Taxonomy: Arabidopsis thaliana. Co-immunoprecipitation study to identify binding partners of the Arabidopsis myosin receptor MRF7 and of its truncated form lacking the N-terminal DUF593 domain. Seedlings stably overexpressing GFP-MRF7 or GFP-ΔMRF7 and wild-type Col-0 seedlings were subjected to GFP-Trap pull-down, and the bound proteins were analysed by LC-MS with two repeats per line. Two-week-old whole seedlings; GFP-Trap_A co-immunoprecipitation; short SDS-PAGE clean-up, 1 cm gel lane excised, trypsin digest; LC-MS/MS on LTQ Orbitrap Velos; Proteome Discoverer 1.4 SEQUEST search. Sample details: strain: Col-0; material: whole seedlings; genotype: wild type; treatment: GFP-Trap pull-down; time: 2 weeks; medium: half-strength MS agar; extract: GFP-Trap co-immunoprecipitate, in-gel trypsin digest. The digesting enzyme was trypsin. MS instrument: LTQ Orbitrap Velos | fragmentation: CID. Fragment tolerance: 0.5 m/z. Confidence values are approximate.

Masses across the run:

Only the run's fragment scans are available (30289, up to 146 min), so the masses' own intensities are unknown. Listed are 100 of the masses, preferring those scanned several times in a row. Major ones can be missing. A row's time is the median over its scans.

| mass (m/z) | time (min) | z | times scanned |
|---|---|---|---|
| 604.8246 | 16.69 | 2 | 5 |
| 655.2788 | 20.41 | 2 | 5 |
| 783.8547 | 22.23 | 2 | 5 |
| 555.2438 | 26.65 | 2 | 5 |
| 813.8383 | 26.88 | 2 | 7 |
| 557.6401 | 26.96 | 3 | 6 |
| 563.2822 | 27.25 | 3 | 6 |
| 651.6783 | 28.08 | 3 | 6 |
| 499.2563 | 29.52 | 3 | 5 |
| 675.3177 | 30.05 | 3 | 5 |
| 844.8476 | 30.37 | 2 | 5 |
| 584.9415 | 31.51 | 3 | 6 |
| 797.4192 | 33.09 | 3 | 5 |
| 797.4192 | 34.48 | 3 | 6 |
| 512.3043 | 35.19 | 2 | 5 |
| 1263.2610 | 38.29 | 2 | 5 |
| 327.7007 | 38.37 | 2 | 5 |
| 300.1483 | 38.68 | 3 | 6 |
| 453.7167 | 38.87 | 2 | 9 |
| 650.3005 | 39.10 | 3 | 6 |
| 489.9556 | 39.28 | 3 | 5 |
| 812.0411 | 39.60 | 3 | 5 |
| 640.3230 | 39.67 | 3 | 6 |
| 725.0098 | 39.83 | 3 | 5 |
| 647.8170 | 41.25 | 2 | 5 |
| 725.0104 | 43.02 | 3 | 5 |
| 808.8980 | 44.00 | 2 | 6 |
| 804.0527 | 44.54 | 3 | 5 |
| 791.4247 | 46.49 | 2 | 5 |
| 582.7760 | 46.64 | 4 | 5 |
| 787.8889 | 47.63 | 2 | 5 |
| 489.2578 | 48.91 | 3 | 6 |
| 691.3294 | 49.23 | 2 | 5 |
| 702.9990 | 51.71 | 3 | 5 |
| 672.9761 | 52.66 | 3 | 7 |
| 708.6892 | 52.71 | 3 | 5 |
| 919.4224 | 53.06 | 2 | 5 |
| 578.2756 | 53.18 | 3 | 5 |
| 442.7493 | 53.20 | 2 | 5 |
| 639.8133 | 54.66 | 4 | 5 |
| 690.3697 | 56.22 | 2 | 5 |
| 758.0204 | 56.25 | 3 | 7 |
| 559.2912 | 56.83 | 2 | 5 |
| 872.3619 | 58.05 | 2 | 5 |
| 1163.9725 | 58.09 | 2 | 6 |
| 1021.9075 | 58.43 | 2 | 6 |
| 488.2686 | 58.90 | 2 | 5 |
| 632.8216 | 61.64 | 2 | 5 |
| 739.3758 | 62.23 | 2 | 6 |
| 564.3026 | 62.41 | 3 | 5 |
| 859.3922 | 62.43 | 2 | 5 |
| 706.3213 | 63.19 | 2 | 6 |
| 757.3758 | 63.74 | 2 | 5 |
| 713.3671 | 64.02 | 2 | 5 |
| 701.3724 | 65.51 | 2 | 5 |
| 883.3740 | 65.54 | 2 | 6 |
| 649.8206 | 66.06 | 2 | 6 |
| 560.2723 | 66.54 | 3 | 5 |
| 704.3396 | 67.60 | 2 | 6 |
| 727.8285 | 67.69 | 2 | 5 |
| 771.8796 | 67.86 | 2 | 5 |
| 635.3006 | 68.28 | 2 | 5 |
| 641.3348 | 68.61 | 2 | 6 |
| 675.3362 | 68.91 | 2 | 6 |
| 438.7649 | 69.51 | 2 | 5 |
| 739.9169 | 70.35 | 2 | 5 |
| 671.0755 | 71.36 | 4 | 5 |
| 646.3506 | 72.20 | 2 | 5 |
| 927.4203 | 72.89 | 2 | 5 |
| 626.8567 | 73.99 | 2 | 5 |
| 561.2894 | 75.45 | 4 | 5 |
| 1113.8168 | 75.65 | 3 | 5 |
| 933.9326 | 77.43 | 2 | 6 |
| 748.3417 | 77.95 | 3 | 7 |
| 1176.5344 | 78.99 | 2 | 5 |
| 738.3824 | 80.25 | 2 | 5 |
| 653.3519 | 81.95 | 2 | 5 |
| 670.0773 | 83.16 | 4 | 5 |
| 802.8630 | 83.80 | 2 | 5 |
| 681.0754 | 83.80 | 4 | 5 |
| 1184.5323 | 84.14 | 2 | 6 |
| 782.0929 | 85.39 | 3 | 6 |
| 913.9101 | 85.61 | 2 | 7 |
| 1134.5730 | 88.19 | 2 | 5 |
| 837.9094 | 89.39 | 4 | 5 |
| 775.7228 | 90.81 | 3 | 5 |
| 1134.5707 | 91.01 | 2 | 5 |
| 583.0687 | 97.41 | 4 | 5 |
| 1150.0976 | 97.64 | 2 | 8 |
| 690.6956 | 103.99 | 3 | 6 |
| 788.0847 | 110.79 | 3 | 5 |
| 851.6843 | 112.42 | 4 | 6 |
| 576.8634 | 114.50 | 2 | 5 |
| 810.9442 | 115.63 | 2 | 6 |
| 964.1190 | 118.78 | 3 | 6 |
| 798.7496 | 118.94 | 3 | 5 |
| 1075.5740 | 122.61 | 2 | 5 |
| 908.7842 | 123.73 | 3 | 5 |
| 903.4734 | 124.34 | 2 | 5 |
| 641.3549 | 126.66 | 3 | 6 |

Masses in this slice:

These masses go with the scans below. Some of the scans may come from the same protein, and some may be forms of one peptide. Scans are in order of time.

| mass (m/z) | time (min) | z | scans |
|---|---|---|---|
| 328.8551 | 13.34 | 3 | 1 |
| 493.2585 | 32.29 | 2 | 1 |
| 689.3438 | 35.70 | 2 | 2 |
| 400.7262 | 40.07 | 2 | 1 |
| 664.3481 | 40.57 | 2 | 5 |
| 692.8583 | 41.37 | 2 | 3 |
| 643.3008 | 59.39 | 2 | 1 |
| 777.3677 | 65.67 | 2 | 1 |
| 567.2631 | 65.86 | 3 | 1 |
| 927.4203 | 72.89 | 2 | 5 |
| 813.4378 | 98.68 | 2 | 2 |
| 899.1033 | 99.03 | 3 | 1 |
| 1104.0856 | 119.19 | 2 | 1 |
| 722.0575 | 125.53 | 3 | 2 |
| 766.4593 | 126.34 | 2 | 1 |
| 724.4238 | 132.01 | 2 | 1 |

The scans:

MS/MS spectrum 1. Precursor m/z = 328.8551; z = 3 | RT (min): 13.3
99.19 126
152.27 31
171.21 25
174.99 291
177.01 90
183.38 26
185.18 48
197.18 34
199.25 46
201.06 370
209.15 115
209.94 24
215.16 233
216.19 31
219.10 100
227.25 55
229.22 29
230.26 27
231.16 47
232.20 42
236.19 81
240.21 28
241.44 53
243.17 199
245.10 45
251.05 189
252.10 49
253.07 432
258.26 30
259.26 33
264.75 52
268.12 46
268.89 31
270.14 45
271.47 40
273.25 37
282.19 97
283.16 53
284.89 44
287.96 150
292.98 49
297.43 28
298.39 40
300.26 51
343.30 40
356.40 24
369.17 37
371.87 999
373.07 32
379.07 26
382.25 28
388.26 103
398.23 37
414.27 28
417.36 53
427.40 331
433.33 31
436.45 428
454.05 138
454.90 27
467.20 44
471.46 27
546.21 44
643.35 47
Likeliest peptide: LEVPENKR
Match probability: 99%
Peak annotations: {"174.99": "y1", "209.15": "y3 2+ or y5-H2O 3+", "215.16": "a2 or y5 3+", "243.17": "b2", "371.87": "y6 2+", "417.36": "y3", "427.40": "y7-H2O 2+", "436.45": "y7 2+", "643.35": "y5"}

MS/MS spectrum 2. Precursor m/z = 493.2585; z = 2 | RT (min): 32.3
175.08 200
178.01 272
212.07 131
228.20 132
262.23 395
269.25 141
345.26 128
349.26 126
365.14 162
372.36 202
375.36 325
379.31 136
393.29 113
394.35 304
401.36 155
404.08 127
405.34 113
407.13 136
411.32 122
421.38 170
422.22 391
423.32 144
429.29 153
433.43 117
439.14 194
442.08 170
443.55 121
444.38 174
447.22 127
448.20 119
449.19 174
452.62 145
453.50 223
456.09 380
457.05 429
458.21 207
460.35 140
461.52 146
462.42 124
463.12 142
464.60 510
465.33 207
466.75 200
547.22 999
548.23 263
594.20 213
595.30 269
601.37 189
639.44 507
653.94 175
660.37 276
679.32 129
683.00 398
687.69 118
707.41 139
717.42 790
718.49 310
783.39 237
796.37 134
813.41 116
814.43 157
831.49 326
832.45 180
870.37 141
Likeliest peptide: GPNGLD[Carbamidomethyl]LSR
Match probability: 90%
Peak annotations: {"175.08": "y1", "262.23": "y2", "269.25": "b3", "375.36": "y3", "439.14": "b5", "547.22": "y4", "548.23": "y4 isotope", "594.20": "b6-NH3", "660.37": "y5", "707.41": "b7-NH3", "717.42": "y6", "718.49": "y6 isotope", "831.49": "y7", "832.45": "y7 isotope"}

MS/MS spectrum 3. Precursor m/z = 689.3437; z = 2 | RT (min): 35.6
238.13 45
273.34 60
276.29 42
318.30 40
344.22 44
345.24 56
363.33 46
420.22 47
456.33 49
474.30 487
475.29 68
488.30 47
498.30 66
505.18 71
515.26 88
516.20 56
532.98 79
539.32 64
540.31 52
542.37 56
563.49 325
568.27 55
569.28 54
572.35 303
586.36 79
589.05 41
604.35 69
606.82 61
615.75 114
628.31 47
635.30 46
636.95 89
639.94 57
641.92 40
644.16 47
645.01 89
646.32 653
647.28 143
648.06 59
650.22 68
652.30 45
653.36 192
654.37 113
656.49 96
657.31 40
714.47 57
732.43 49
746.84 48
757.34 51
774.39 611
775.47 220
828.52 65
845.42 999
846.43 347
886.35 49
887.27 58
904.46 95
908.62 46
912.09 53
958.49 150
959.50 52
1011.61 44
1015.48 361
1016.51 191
Likeliest peptide: FSQGLAQD[Carbamidomethyl]PTTR
Match probability: 90%
Peak annotations: {"276.29": "y2", "345.24": "b3-H2O", "420.22": "b4", "456.33": "y4-H2O", "474.30": "y4", "475.29": "y4 isotope", "515.26": "b5-H2O", "563.49": "y10-H2O 2+", "572.35": "y10 2+", "586.36": "b6-H2O", "604.35": "b6", "615.75": "y11 2+", "628.31": "y5-H2O", "646.32": "y5", "647.28": "y5 isotope", "732.43": "b7", "757.34": "y6-NH3", "774.39": "y6", "775.47": "y6 isotope", "845.42": "y7", "846.43": "y7 isotope", "886.35": "b8-H2O", "904.46": "b8", "958.49": "y8", "959.50": "y8 isotope", "1015.48": "y9", "1016.51": "y9 isotope"}

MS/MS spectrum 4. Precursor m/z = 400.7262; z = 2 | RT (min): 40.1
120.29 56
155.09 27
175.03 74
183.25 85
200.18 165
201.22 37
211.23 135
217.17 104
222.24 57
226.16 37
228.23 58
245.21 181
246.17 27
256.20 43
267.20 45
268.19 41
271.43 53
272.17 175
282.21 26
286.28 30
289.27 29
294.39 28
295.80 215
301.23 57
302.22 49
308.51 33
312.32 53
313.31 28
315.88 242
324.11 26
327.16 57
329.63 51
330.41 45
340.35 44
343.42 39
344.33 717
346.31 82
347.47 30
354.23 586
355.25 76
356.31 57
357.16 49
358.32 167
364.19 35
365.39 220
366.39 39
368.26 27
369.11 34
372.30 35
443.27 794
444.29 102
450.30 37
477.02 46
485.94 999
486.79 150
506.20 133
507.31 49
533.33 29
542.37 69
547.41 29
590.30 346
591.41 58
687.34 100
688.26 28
Likeliest peptide: LPFPGNR
Match probability: 90%
Peak annotations: {"175.03": "y1", "183.25": "a2", "211.23": "b2", "272.17": "y2-NH3", "289.27": "y2", "295.80": "y5 2+", "340.35": "b3-H2O", "344.33": "y6 2+", "346.31": "y3", "358.32": "b3", "443.27": "y4", "444.29": "y4 isotope", "590.30": "y5", "591.41": "y5 isotope", "687.34": "y6", "688.26": "y6 isotope"}

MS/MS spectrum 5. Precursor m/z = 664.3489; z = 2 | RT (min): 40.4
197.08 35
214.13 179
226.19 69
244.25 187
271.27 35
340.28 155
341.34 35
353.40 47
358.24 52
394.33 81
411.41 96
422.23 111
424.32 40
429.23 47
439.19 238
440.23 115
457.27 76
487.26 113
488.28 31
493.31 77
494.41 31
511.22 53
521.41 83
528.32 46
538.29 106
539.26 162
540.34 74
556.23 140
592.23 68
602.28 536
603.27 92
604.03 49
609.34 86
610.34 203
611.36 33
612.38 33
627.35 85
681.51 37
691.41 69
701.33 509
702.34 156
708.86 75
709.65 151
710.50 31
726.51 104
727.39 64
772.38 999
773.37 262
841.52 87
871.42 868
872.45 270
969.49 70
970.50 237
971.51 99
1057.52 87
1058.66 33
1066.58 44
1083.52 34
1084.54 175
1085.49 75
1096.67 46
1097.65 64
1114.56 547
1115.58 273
Likeliest peptide: NVGSVVAVDQDPK
Match probability: 99%
Peak annotations: {"197.08": "b2-NH3", "214.13": "b2", "226.19": "y2-H2O", "244.25": "y2", "271.27": "b3", "340.28": "b4-H2O", "358.24": "b4", "429.23": "a5", "439.19": "b5-H2O", "457.27": "b5", "487.26": "y4", "488.28": "y4 isotope", "528.32": "a6", "538.29": "b6-H2O", "539.26": "b6-NH3", "540.34": "b6-NH3 isotope", "556.23": "b6", "602.28": "y5", "603.27": "y5 isotope", "609.34": "b7-H2O", "610.34": "b7-NH3", "611.36": "b7-NH3 isotope", "627.35": "b7", "701.33": "y6", "702.34": "y6 isotope", "726.51": "b8", "727.39": "b8 isotope", "772.38": "y7", "773.37": "y7 isotope", "841.52": "b9", "871.42": "y8", "872.45": "y8 isotope", "969.49": "b10", "970.50": "y9", "971.51": "y9 isotope", "1057.52": "y10", "1058.66": "y10 isotope", "1066.58": "b11-H2O", "1084.54": "b11", "1085.49": "b11 isotope", "1096.67": "y11-H2O", "1114.56": "y11", "1115.58": "y11 isotope"}

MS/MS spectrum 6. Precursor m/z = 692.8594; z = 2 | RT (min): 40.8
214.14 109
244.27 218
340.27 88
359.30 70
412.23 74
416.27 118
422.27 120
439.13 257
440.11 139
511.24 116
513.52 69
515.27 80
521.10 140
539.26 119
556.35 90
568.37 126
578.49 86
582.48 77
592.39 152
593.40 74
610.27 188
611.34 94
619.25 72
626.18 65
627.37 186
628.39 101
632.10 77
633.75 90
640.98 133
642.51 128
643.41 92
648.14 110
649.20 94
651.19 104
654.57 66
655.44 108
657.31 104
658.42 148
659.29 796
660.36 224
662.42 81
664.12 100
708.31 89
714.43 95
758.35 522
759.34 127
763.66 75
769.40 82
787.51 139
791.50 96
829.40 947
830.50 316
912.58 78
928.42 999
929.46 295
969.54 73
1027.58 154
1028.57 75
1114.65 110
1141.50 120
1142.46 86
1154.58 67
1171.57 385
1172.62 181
Against scan 5, the neutral mass is about 57.02 Da heavier. The peaks in common include scan 5's b2, b6, b7, b10 and y2. Shifted by that mass: scan 5's b11 to 1141.50, y5 to 659.29, y6 to 758.35, y7 to 829.40, y8 to 928.42.
Likeliest peptide: NVGSVVAVDQD[Carbamidomethyl]PK
Match probability: 60%
Lower-ranked matches: NVGSVVAVD[Carbamidomethyl]QDPK, 10%
The peaks do not settle the modification site.
Peak annotations, taking the likeliest candidate: {"214.14": "b2", "244.27": "y2", "416.27": "y3", "439.13": "b5-H2O", "539.26": "b6-NH3", "556.35": "b6", "610.27": "b7-NH3", "611.34": "b7-NH3 isotope", "627.37": "b7", "628.39": "b7 isotope", "659.29": "y5", "660.36": "y5 isotope", "708.31": "b8-H2O", "758.35": "y6", "759.34": "y6 isotope", "829.40": "y7", "830.50": "y7 isotope", "928.42": "y8", "929.46": "y8 isotope", "969.54": "b10", "1027.58": "y9", "1028.57": "y9 isotope", "1114.65": "y10", "1141.50": "b11", "1142.46": "b11 isotope", "1154.58": "y11-NH3", "1171.57": "y11", "1172.62": "y11 isotope"}

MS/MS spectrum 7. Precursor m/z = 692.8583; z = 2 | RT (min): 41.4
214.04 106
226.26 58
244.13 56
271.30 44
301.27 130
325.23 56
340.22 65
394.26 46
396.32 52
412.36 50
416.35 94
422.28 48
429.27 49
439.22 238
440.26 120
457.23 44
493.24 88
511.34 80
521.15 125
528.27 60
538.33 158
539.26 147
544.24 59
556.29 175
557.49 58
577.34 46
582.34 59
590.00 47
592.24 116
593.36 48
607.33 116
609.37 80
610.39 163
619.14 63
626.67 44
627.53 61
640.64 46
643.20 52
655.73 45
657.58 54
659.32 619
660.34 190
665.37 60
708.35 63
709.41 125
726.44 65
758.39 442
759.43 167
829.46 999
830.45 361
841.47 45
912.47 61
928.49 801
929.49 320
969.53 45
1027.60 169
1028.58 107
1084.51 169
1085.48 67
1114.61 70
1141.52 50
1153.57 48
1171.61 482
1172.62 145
Against scan 5, the neutral mass is about 57.02 Da heavier. Shared peaks include that scan's b2, b3, b5, b6, b8, b9, b10 and y2. Shifted by that mass: that scan's b11 to 1141.52, y4 to 544.24, y5 to 659.32, y6 to 758.39, y7 to 829.46.
Likeliest peptide: NVGSVVAVDQD[Carbamidomethyl]PK
Match probability: 70%
Peak annotations: {"214.04": "b2", "226.26": "y2-H2O", "244.13": "y2", "271.30": "b3", "340.22": "b4-H2O", "416.35": "y3", "429.27": "a5", "439.22": "b5-H2O", "457.23": "b5", "538.33": "b6-H2O", "544.24": "y4", "556.29": "b6", "609.37": "b7-H2O", "610.39": "b7-NH3", "659.32": "y5", "660.34": "y5 isotope", "708.35": "b8-H2O", "709.41": "b8-NH3", "726.44": "b8", "758.39": "y6", "759.43": "y6 isotope", "829.46": "y7", "830.45": "y7 isotope", "841.47": "b9", "928.49": "y8", "929.49": "y8 isotope", "969.53": "b10", "1027.60": "y9", "1028.58": "y9 isotope", "1114.61": "y10", "1141.52": "b11", "1153.57": "y11-H2O", "1171.61": "y11", "1172.62": "y11 isotope"}

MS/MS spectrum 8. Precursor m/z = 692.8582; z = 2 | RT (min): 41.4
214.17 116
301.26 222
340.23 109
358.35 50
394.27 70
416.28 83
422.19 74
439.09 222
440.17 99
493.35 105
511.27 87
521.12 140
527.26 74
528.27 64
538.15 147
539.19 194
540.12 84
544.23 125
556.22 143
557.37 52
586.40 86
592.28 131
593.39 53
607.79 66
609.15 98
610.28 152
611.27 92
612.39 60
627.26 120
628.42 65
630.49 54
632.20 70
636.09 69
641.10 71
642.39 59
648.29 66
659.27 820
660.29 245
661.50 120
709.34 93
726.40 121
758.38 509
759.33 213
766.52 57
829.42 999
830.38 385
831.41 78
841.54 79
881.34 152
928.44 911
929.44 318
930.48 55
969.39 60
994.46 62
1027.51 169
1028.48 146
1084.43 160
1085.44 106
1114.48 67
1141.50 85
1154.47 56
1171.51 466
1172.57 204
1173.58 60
Against scan 5, this peptide measures about 57.02 Da heavier. The peaks in common include that scan's b2, b6, b7, b8, b9 and b10. Shifted by that mass: that scan's b11 to 1141.50, y4 to 544.23, y5 to 659.27, y6 to 758.38, y7 to 829.42.
Likeliest peptide: NVGSVVAVDQD[Carbamidomethyl]PK
Match probability: 50%
Peak annotations: {"214.17": "b2", "340.23": "b4-H2O", "416.28": "y3", "527.26": "y4-NH3", "539.19": "b6-NH3", "540.12": "b6-NH3 isotope", "544.23": "y4", "556.22": "b6", "557.37": "b6 isotope", "586.40": "y11 2+", "610.28": "b7-NH3", "627.26": "b7", "628.42": "b7 isotope", "659.27": "y5", "660.29": "y5 isotope", "709.34": "b8-NH3", "726.40": "b8", "758.38": "y6", "759.33": "y6 isotope", "829.42": "y7", "830.38": "y7 isotope", "841.54": "b9", "928.44": "y8", "929.44": "y8 isotope", "969.39": "b10", "1027.51": "y9", "1114.48": "y10", "1141.50": "b11", "1154.47": "y11-NH3", "1171.51": "y11", "1172.57": "y11 isotope"}

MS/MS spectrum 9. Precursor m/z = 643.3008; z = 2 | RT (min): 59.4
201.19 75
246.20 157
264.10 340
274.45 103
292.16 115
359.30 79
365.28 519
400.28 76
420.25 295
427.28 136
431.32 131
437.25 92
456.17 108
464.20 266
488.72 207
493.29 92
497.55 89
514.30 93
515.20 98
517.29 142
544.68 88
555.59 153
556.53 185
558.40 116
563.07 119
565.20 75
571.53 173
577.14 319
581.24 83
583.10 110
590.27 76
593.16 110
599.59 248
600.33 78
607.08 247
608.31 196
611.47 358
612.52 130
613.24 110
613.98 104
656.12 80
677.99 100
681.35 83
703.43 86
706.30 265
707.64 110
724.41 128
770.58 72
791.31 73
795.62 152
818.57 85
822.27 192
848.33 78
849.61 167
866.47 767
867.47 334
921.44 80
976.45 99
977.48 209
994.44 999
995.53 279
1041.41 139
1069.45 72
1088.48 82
Likeliest peptide: [Carbamidomethyl]-SFQC[Carbamidomethyl]ELVM[Oxidation]AK
Match probability: 55%
Peak annotations: {"201.19": "y2-NH3", "264.10": "a2", "292.16": "b2", "365.28": "y3", "420.25": "b3", "464.20": "y4", "563.07": "b4-NH3", "571.53": "y9 2+", "577.14": "y5", "706.30": "y6", "822.27": "b6", "848.33": "y7-H2O", "866.47": "y7", "867.47": "y7 isotope", "921.44": "b7", "976.45": "y8-H2O", "994.44": "y8", "995.53": "y8 isotope"}

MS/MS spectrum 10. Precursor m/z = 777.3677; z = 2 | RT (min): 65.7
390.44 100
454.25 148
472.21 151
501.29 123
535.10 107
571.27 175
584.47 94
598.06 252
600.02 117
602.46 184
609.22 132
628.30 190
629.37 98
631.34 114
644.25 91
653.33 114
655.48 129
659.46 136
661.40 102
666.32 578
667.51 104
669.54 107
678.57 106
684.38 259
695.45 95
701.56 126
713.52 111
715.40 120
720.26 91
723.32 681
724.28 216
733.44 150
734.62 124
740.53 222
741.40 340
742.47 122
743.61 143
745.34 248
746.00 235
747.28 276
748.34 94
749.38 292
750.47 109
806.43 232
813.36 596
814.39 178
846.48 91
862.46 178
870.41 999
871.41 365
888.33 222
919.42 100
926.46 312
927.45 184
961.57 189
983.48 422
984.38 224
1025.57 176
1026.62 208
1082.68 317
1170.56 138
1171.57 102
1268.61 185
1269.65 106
Likeliest peptide: SPTGEVIFGGE[Carbamidomethyl]TM[Oxidation]R
Match probability: 60%
Peak annotations: {"454.25": "b5-H2O", "472.21": "b5", "571.27": "b6", "609.22": "y4", "666.32": "y5", "667.51": "y5 isotope", "684.38": "b7", "723.32": "y6", "724.28": "y6 isotope", "813.36": "b8-H2O", "814.39": "b8-H2O isotope", "870.41": "y7", "871.41": "y7 isotope", "983.48": "y8", "984.38": "y8 isotope", "1082.68": "y9", "1268.61": "y11", "1269.65": "y11 isotope"}

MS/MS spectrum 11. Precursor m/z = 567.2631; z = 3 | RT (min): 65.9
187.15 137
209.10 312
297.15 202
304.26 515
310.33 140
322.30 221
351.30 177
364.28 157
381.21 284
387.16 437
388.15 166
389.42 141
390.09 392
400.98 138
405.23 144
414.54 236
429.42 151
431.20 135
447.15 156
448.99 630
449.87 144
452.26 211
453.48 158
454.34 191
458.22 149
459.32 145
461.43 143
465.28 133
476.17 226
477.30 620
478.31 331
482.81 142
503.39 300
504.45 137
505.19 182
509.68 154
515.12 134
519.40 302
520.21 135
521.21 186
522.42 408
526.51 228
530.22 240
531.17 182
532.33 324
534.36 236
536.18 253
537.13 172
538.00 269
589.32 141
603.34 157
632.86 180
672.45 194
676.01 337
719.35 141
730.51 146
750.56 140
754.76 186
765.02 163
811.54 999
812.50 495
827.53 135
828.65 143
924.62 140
Likeliest peptide: no confident match

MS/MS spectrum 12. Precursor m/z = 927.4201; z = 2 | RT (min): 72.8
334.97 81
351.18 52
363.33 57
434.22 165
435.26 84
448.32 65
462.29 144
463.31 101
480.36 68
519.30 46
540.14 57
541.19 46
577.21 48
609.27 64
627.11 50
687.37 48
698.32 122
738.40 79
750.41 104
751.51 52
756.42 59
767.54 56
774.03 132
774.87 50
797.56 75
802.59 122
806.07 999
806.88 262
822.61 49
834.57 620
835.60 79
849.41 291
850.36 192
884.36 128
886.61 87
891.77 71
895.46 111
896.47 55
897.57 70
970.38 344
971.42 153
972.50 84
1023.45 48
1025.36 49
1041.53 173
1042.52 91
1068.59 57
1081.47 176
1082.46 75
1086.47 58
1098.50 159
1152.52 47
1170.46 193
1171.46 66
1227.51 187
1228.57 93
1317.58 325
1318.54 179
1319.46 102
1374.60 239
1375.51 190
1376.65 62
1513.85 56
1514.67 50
Likeliest peptide: EGPPVFEQPE[Carbamidomethyl]M[Oxidation]TYEK
Match probability: 70%
Peak annotations: {"462.29": "b5-H2O", "480.36": "b5", "540.14": "y4", "609.27": "b6-H2O", "687.37": "y5", "738.40": "b7-H2O", "756.42": "b7", "834.57": "y13 2+", "884.36": "b8", "970.38": "y7", "971.42": "y7 isotope", "1081.47": "y8-NH3", "1082.46": "y8-NH3 isotope", "1098.50": "y8", "1227.51": "y9", "1228.57": "y9 isotope", "1374.60": "y10", "1375.51": "y10 isotope"}

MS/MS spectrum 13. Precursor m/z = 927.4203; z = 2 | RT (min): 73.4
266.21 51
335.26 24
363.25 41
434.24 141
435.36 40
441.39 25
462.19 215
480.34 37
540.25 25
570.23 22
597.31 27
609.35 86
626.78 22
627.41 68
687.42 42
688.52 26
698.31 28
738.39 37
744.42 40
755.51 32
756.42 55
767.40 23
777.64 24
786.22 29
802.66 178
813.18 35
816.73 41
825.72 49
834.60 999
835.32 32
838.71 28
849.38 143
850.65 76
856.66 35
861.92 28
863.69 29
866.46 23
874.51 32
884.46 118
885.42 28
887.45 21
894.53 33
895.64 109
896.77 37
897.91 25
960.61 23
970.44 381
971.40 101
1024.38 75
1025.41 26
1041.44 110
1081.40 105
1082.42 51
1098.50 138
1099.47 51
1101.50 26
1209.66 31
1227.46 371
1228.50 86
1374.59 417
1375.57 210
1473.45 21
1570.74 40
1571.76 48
Likeliest peptide: EGPPVFEQPEM[Oxidation]TYE[Carbamidomethyl]K
Match probability: 45%
Lower-ranked matches: EGPPVFEQPE[Carbamidomethyl]M[Oxidation]TYEK, 25%
The peaks do not settle the modification site.
Peak annotations, taking the likeliest candidate: {"266.21": "b3-H2O", "363.25": "b4-H2O", "462.19": "b5-H2O", "480.34": "b5", "597.31": "y4", "609.35": "b6-H2O", "627.41": "b6", "738.39": "b7-H2O", "744.42": "y5", "756.42": "b7", "834.60": "y13 2+", "866.46": "b8-H2O", "884.46": "b8", "885.42": "b8 isotope", "970.44": "y7", "971.40": "y7 isotope", "1081.40": "y8-NH3", "1082.42": "y8-NH3 isotope", "1098.50": "y8", "1099.47": "y8 isotope", "1209.66": "y9-H2O", "1227.46": "y9", "1228.50": "y9 isotope", "1374.59": "y10", "1375.57": "y10 isotope", "1570.74": "y12", "1571.76": "y12 isotope"}

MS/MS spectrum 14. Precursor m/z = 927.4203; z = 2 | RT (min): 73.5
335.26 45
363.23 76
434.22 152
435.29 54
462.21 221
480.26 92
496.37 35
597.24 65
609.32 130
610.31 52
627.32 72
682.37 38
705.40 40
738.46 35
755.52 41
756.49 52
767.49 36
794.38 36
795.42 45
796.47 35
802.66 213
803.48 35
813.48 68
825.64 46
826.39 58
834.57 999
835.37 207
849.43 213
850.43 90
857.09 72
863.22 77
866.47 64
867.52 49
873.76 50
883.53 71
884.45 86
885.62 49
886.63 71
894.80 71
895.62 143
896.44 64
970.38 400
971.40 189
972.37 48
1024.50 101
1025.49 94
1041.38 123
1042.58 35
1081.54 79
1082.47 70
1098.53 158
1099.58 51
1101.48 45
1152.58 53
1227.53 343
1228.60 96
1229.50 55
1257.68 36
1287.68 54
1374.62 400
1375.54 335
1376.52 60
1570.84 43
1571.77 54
Likeliest peptide: EGPPVFEQPEM[Oxidation]TYE[Carbamidomethyl]K
Match probability: 70%
Peak annotations: {"363.23": "b4-H2O", "462.21": "b5-H2O", "480.26": "b5", "496.37": "y3", "597.24": "y4", "609.32": "b6-H2O", "627.32": "b6", "738.46": "b7-H2O", "756.49": "b7", "834.57": "y13 2+", "866.47": "b8-H2O", "884.45": "b8", "885.62": "b8 isotope", "970.38": "y7", "971.40": "y7 isotope", "1081.54": "y8-NH3", "1098.53": "y8", "1099.58": "y8 isotope", "1227.53": "y9", "1228.60": "y9 isotope", "1257.68": "b11", "1374.62": "y10", "1375.54": "y10 isotope", "1570.84": "y12"}

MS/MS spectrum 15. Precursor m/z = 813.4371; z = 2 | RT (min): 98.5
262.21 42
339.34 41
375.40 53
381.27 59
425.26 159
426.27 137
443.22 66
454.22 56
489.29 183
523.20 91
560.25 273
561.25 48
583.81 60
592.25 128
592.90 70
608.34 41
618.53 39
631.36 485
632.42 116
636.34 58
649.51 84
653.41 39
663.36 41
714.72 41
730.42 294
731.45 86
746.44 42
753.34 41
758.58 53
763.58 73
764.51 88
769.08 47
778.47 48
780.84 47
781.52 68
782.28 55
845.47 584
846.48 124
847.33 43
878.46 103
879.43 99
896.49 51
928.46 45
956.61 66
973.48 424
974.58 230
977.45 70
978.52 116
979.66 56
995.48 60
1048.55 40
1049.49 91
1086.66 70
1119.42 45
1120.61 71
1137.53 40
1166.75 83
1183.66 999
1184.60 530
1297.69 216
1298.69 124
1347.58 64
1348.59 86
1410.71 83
Likeliest peptide: QSLNPLQDVAANISR
Match probability: 99%
Peak annotations: {"262.21": "y2", "425.26": "b4-H2O", "443.22": "b4", "489.29": "y4", "523.20": "b5-NH3", "560.25": "y5", "561.25": "y5 isotope", "592.25": "y11 2+", "631.36": "y6", "632.42": "y6 isotope", "636.34": "b6-NH3", "649.51": "y12 2+", "653.41": "b6", "730.42": "y7", "731.45": "y7 isotope", "781.52": "b7", "845.47": "y8", "846.48": "y8 isotope", "878.46": "b8-H2O", "896.49": "b8", "973.48": "y9", "974.58": "y9 isotope", "977.45": "b9-H2O", "978.52": "b9-NH3", "979.66": "b9-NH3 isotope", "995.48": "b9", "1048.55": "b10-H2O", "1049.49": "b10-NH3", "1086.66": "y10", "1120.61": "b11-NH3", "1137.53": "b11", "1183.66": "y11", "1184.60": "y11 isotope", "1297.69": "y12", "1298.69": "y12 isotope", "1410.71": "y13"}

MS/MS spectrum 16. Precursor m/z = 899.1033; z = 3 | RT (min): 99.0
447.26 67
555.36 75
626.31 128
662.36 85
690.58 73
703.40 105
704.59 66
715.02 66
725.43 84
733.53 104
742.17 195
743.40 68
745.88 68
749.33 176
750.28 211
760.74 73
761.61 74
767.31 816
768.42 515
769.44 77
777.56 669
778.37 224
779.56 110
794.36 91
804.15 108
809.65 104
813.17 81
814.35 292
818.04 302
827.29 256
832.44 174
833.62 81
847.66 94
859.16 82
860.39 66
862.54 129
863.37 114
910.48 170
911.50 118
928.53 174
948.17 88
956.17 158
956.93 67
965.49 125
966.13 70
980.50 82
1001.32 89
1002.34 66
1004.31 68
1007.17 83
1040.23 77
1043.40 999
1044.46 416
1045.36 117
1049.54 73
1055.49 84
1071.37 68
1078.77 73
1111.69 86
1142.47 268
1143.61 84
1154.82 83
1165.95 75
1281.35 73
Likeliest peptide: AYHEQLSVPEITNAVFEPASM[Dioxidation]MAK
Match probability: 20%
Lower-ranked matches: AYHEQLSVPEITNAVFEPASMM[Dioxidation]AK, 20%
The peaks do not settle the modification site.
Peak annotations, taking the likeliest candidate: {"715.02": "y13 2+", "742.17": "b13 2+ or b6", "749.33": "y7-H2O", "750.28": "y7-NH3", "767.31": "y7", "768.42": "y7 isotope", "777.56": "b14 2+", "818.04": "b15-H2O 2+", "910.48": "b8-H2O", "911.50": "b8-H2O isotope", "928.53": "b8", "956.17": "b17-H2O 2+", "1043.40": "y9", "1044.46": "y9 isotope", "1142.47": "y10", "1143.61": "y10 isotope"}

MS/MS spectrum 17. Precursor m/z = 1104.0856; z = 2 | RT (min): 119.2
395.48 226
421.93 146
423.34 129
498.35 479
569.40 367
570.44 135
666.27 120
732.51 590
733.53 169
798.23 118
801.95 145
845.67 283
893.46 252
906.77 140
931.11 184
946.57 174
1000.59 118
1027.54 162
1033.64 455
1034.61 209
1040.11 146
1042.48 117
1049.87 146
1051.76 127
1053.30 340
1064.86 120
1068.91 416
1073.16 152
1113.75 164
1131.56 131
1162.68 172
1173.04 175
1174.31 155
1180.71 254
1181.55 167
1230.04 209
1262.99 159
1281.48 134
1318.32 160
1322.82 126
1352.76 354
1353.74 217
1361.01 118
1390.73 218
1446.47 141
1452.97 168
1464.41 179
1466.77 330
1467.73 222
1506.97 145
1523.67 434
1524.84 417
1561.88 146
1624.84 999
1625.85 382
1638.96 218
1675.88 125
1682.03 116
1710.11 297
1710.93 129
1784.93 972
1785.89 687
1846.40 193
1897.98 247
Likeliest peptide: VPIIC[Carbamidomethyl]TGND[Carbamidomethyl]FSTLYAPLIR
Match probability: 75%
Peak annotations: {"423.34": "b4", "498.35": "y4", "569.40": "y5", "570.44": "y5 isotope", "732.51": "y6", "733.53": "y6 isotope", "845.67": "y7", "946.57": "y8", "1027.54": "b9", "1033.64": "y9", "1034.61": "y9 isotope", "1162.68": "y10-H2O", "1180.71": "y10", "1181.55": "y10 isotope", "1352.76": "y11", "1353.74": "y11 isotope", "1466.77": "y12", "1467.73": "y12 isotope", "1523.67": "y13", "1524.84": "y13 isotope", "1624.84": "y14", "1625.85": "y14 isotope", "1638.96": "b14", "1784.93": "y15", "1785.89": "y15 isotope", "1897.98": "y16"}

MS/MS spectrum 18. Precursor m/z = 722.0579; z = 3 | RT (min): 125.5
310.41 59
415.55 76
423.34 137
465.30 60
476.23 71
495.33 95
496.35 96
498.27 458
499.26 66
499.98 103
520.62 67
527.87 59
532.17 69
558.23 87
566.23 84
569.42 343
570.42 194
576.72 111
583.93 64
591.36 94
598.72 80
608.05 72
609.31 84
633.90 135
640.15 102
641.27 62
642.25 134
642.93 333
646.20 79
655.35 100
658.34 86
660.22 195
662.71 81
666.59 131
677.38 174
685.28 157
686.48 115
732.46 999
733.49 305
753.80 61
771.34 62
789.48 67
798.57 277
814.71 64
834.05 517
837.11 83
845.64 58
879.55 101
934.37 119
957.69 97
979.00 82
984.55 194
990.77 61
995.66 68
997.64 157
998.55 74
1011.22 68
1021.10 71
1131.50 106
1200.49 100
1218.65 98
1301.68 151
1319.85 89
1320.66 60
Likeliest peptide: unidentified

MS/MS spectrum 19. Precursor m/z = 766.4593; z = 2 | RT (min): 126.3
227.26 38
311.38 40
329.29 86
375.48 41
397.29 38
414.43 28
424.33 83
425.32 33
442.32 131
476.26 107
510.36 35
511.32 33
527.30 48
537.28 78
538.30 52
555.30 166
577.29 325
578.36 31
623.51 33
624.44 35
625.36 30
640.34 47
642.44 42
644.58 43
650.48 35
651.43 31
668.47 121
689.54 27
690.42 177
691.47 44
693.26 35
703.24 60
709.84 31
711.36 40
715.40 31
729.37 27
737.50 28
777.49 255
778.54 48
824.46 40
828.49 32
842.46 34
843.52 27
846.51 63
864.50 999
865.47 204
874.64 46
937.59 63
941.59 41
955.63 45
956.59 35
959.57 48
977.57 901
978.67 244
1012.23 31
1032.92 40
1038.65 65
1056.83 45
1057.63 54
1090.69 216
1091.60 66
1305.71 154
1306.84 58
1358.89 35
Likeliest peptide: LISQIISSLTTSLR
Match probability: 99%
Peak annotations: {"227.26": "b2", "424.33": "b4-H2O", "442.32": "b4", "476.26": "y4", "527.30": "a5", "555.30": "b5", "577.29": "y5", "578.36": "y5 isotope", "650.48": "b6-H2O", "668.47": "b6", "690.42": "y6", "691.47": "y6 isotope", "737.50": "b7-H2O", "777.49": "y7", "778.54": "y7 isotope", "824.46": "b8-H2O", "842.46": "b8", "846.51": "y8-H2O", "864.50": "y8", "865.47": "y8 isotope", "937.59": "b9-H2O", "955.63": "b9", "959.57": "y9-H2O", "977.57": "y9", "978.67": "y9 isotope", "1038.65": "b10-H2O", "1090.69": "y10", "1091.60": "y10 isotope", "1305.71": "y12", "1306.84": "y12 isotope"}

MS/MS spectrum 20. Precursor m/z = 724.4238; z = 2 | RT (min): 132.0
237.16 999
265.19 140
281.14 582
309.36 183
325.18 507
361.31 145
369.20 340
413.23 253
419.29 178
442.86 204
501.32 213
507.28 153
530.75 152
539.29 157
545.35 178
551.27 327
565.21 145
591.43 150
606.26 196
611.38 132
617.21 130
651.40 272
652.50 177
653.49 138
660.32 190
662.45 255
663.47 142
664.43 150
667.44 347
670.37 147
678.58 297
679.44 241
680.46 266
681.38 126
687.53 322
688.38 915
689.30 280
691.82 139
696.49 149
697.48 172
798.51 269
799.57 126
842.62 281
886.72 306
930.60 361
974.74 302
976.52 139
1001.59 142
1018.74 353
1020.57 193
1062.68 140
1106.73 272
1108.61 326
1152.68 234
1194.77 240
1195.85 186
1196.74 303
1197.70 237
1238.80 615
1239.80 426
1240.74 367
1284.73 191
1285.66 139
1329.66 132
Likeliest peptide: not identified

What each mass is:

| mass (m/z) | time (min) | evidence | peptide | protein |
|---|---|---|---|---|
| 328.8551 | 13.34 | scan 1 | LEVPENKR | At4g17560 (or a close relative) |
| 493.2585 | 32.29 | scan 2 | GPNGLD[Carbamidomethyl]LSR | psbC |
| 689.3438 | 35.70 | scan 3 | FSQGLAQD[Carbamidomethyl]PTTR | psaB |
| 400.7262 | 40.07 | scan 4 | LPFPGNR | PAP3 |
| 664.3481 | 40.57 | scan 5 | NVGSVVAVDQDPK | PSAE2 (or a close relative) |
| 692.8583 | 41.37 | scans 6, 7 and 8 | NVGSVVAVDQD[Carbamidomethyl]PK (uncertain) | PSAE2 (or a close relative), if the peptide is right |
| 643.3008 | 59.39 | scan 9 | [Carbamidomethyl]-SFQC[Carbamidomethyl]ELVM[Oxidation]AK (uncertain) | RCA, if the peptide is right |
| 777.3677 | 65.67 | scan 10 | SPTGEVIFGGE[Carbamidomethyl]TM[Oxidation]R (uncertain) | psbC, if the peptide is right |
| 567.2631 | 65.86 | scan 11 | unknown | - |
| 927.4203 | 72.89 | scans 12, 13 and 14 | EGPPVFEQPEM[Oxidation]TYE[Carbamidomethyl]K (uncertain) | RCA, if the peptide is right |
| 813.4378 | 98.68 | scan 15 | QSLNPLQDVAANISR | PAP3 |
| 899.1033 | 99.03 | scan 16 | AYHEQLSVPEITNAVFEPASM[Dioxidation]MAK (only a guess) | TUBA5, if the peptide is right |
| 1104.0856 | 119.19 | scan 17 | VPIIC[Carbamidomethyl]TGND[Carbamidomethyl]FSTLYAPLIR (uncertain) | RCA, if the peptide is right |
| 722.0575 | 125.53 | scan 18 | unknown | - |
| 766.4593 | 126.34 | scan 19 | LISQIISSLTTSLR | TUBA5 |
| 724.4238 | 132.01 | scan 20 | unknown | - |

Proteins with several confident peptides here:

- Scans 4 and 15: 2 peptides of Probable plastid-lipid-associated protein 3, chloroplastic (PAP3, O82291). These scans cover residues 310-324 and 334-340 of its 376 residues.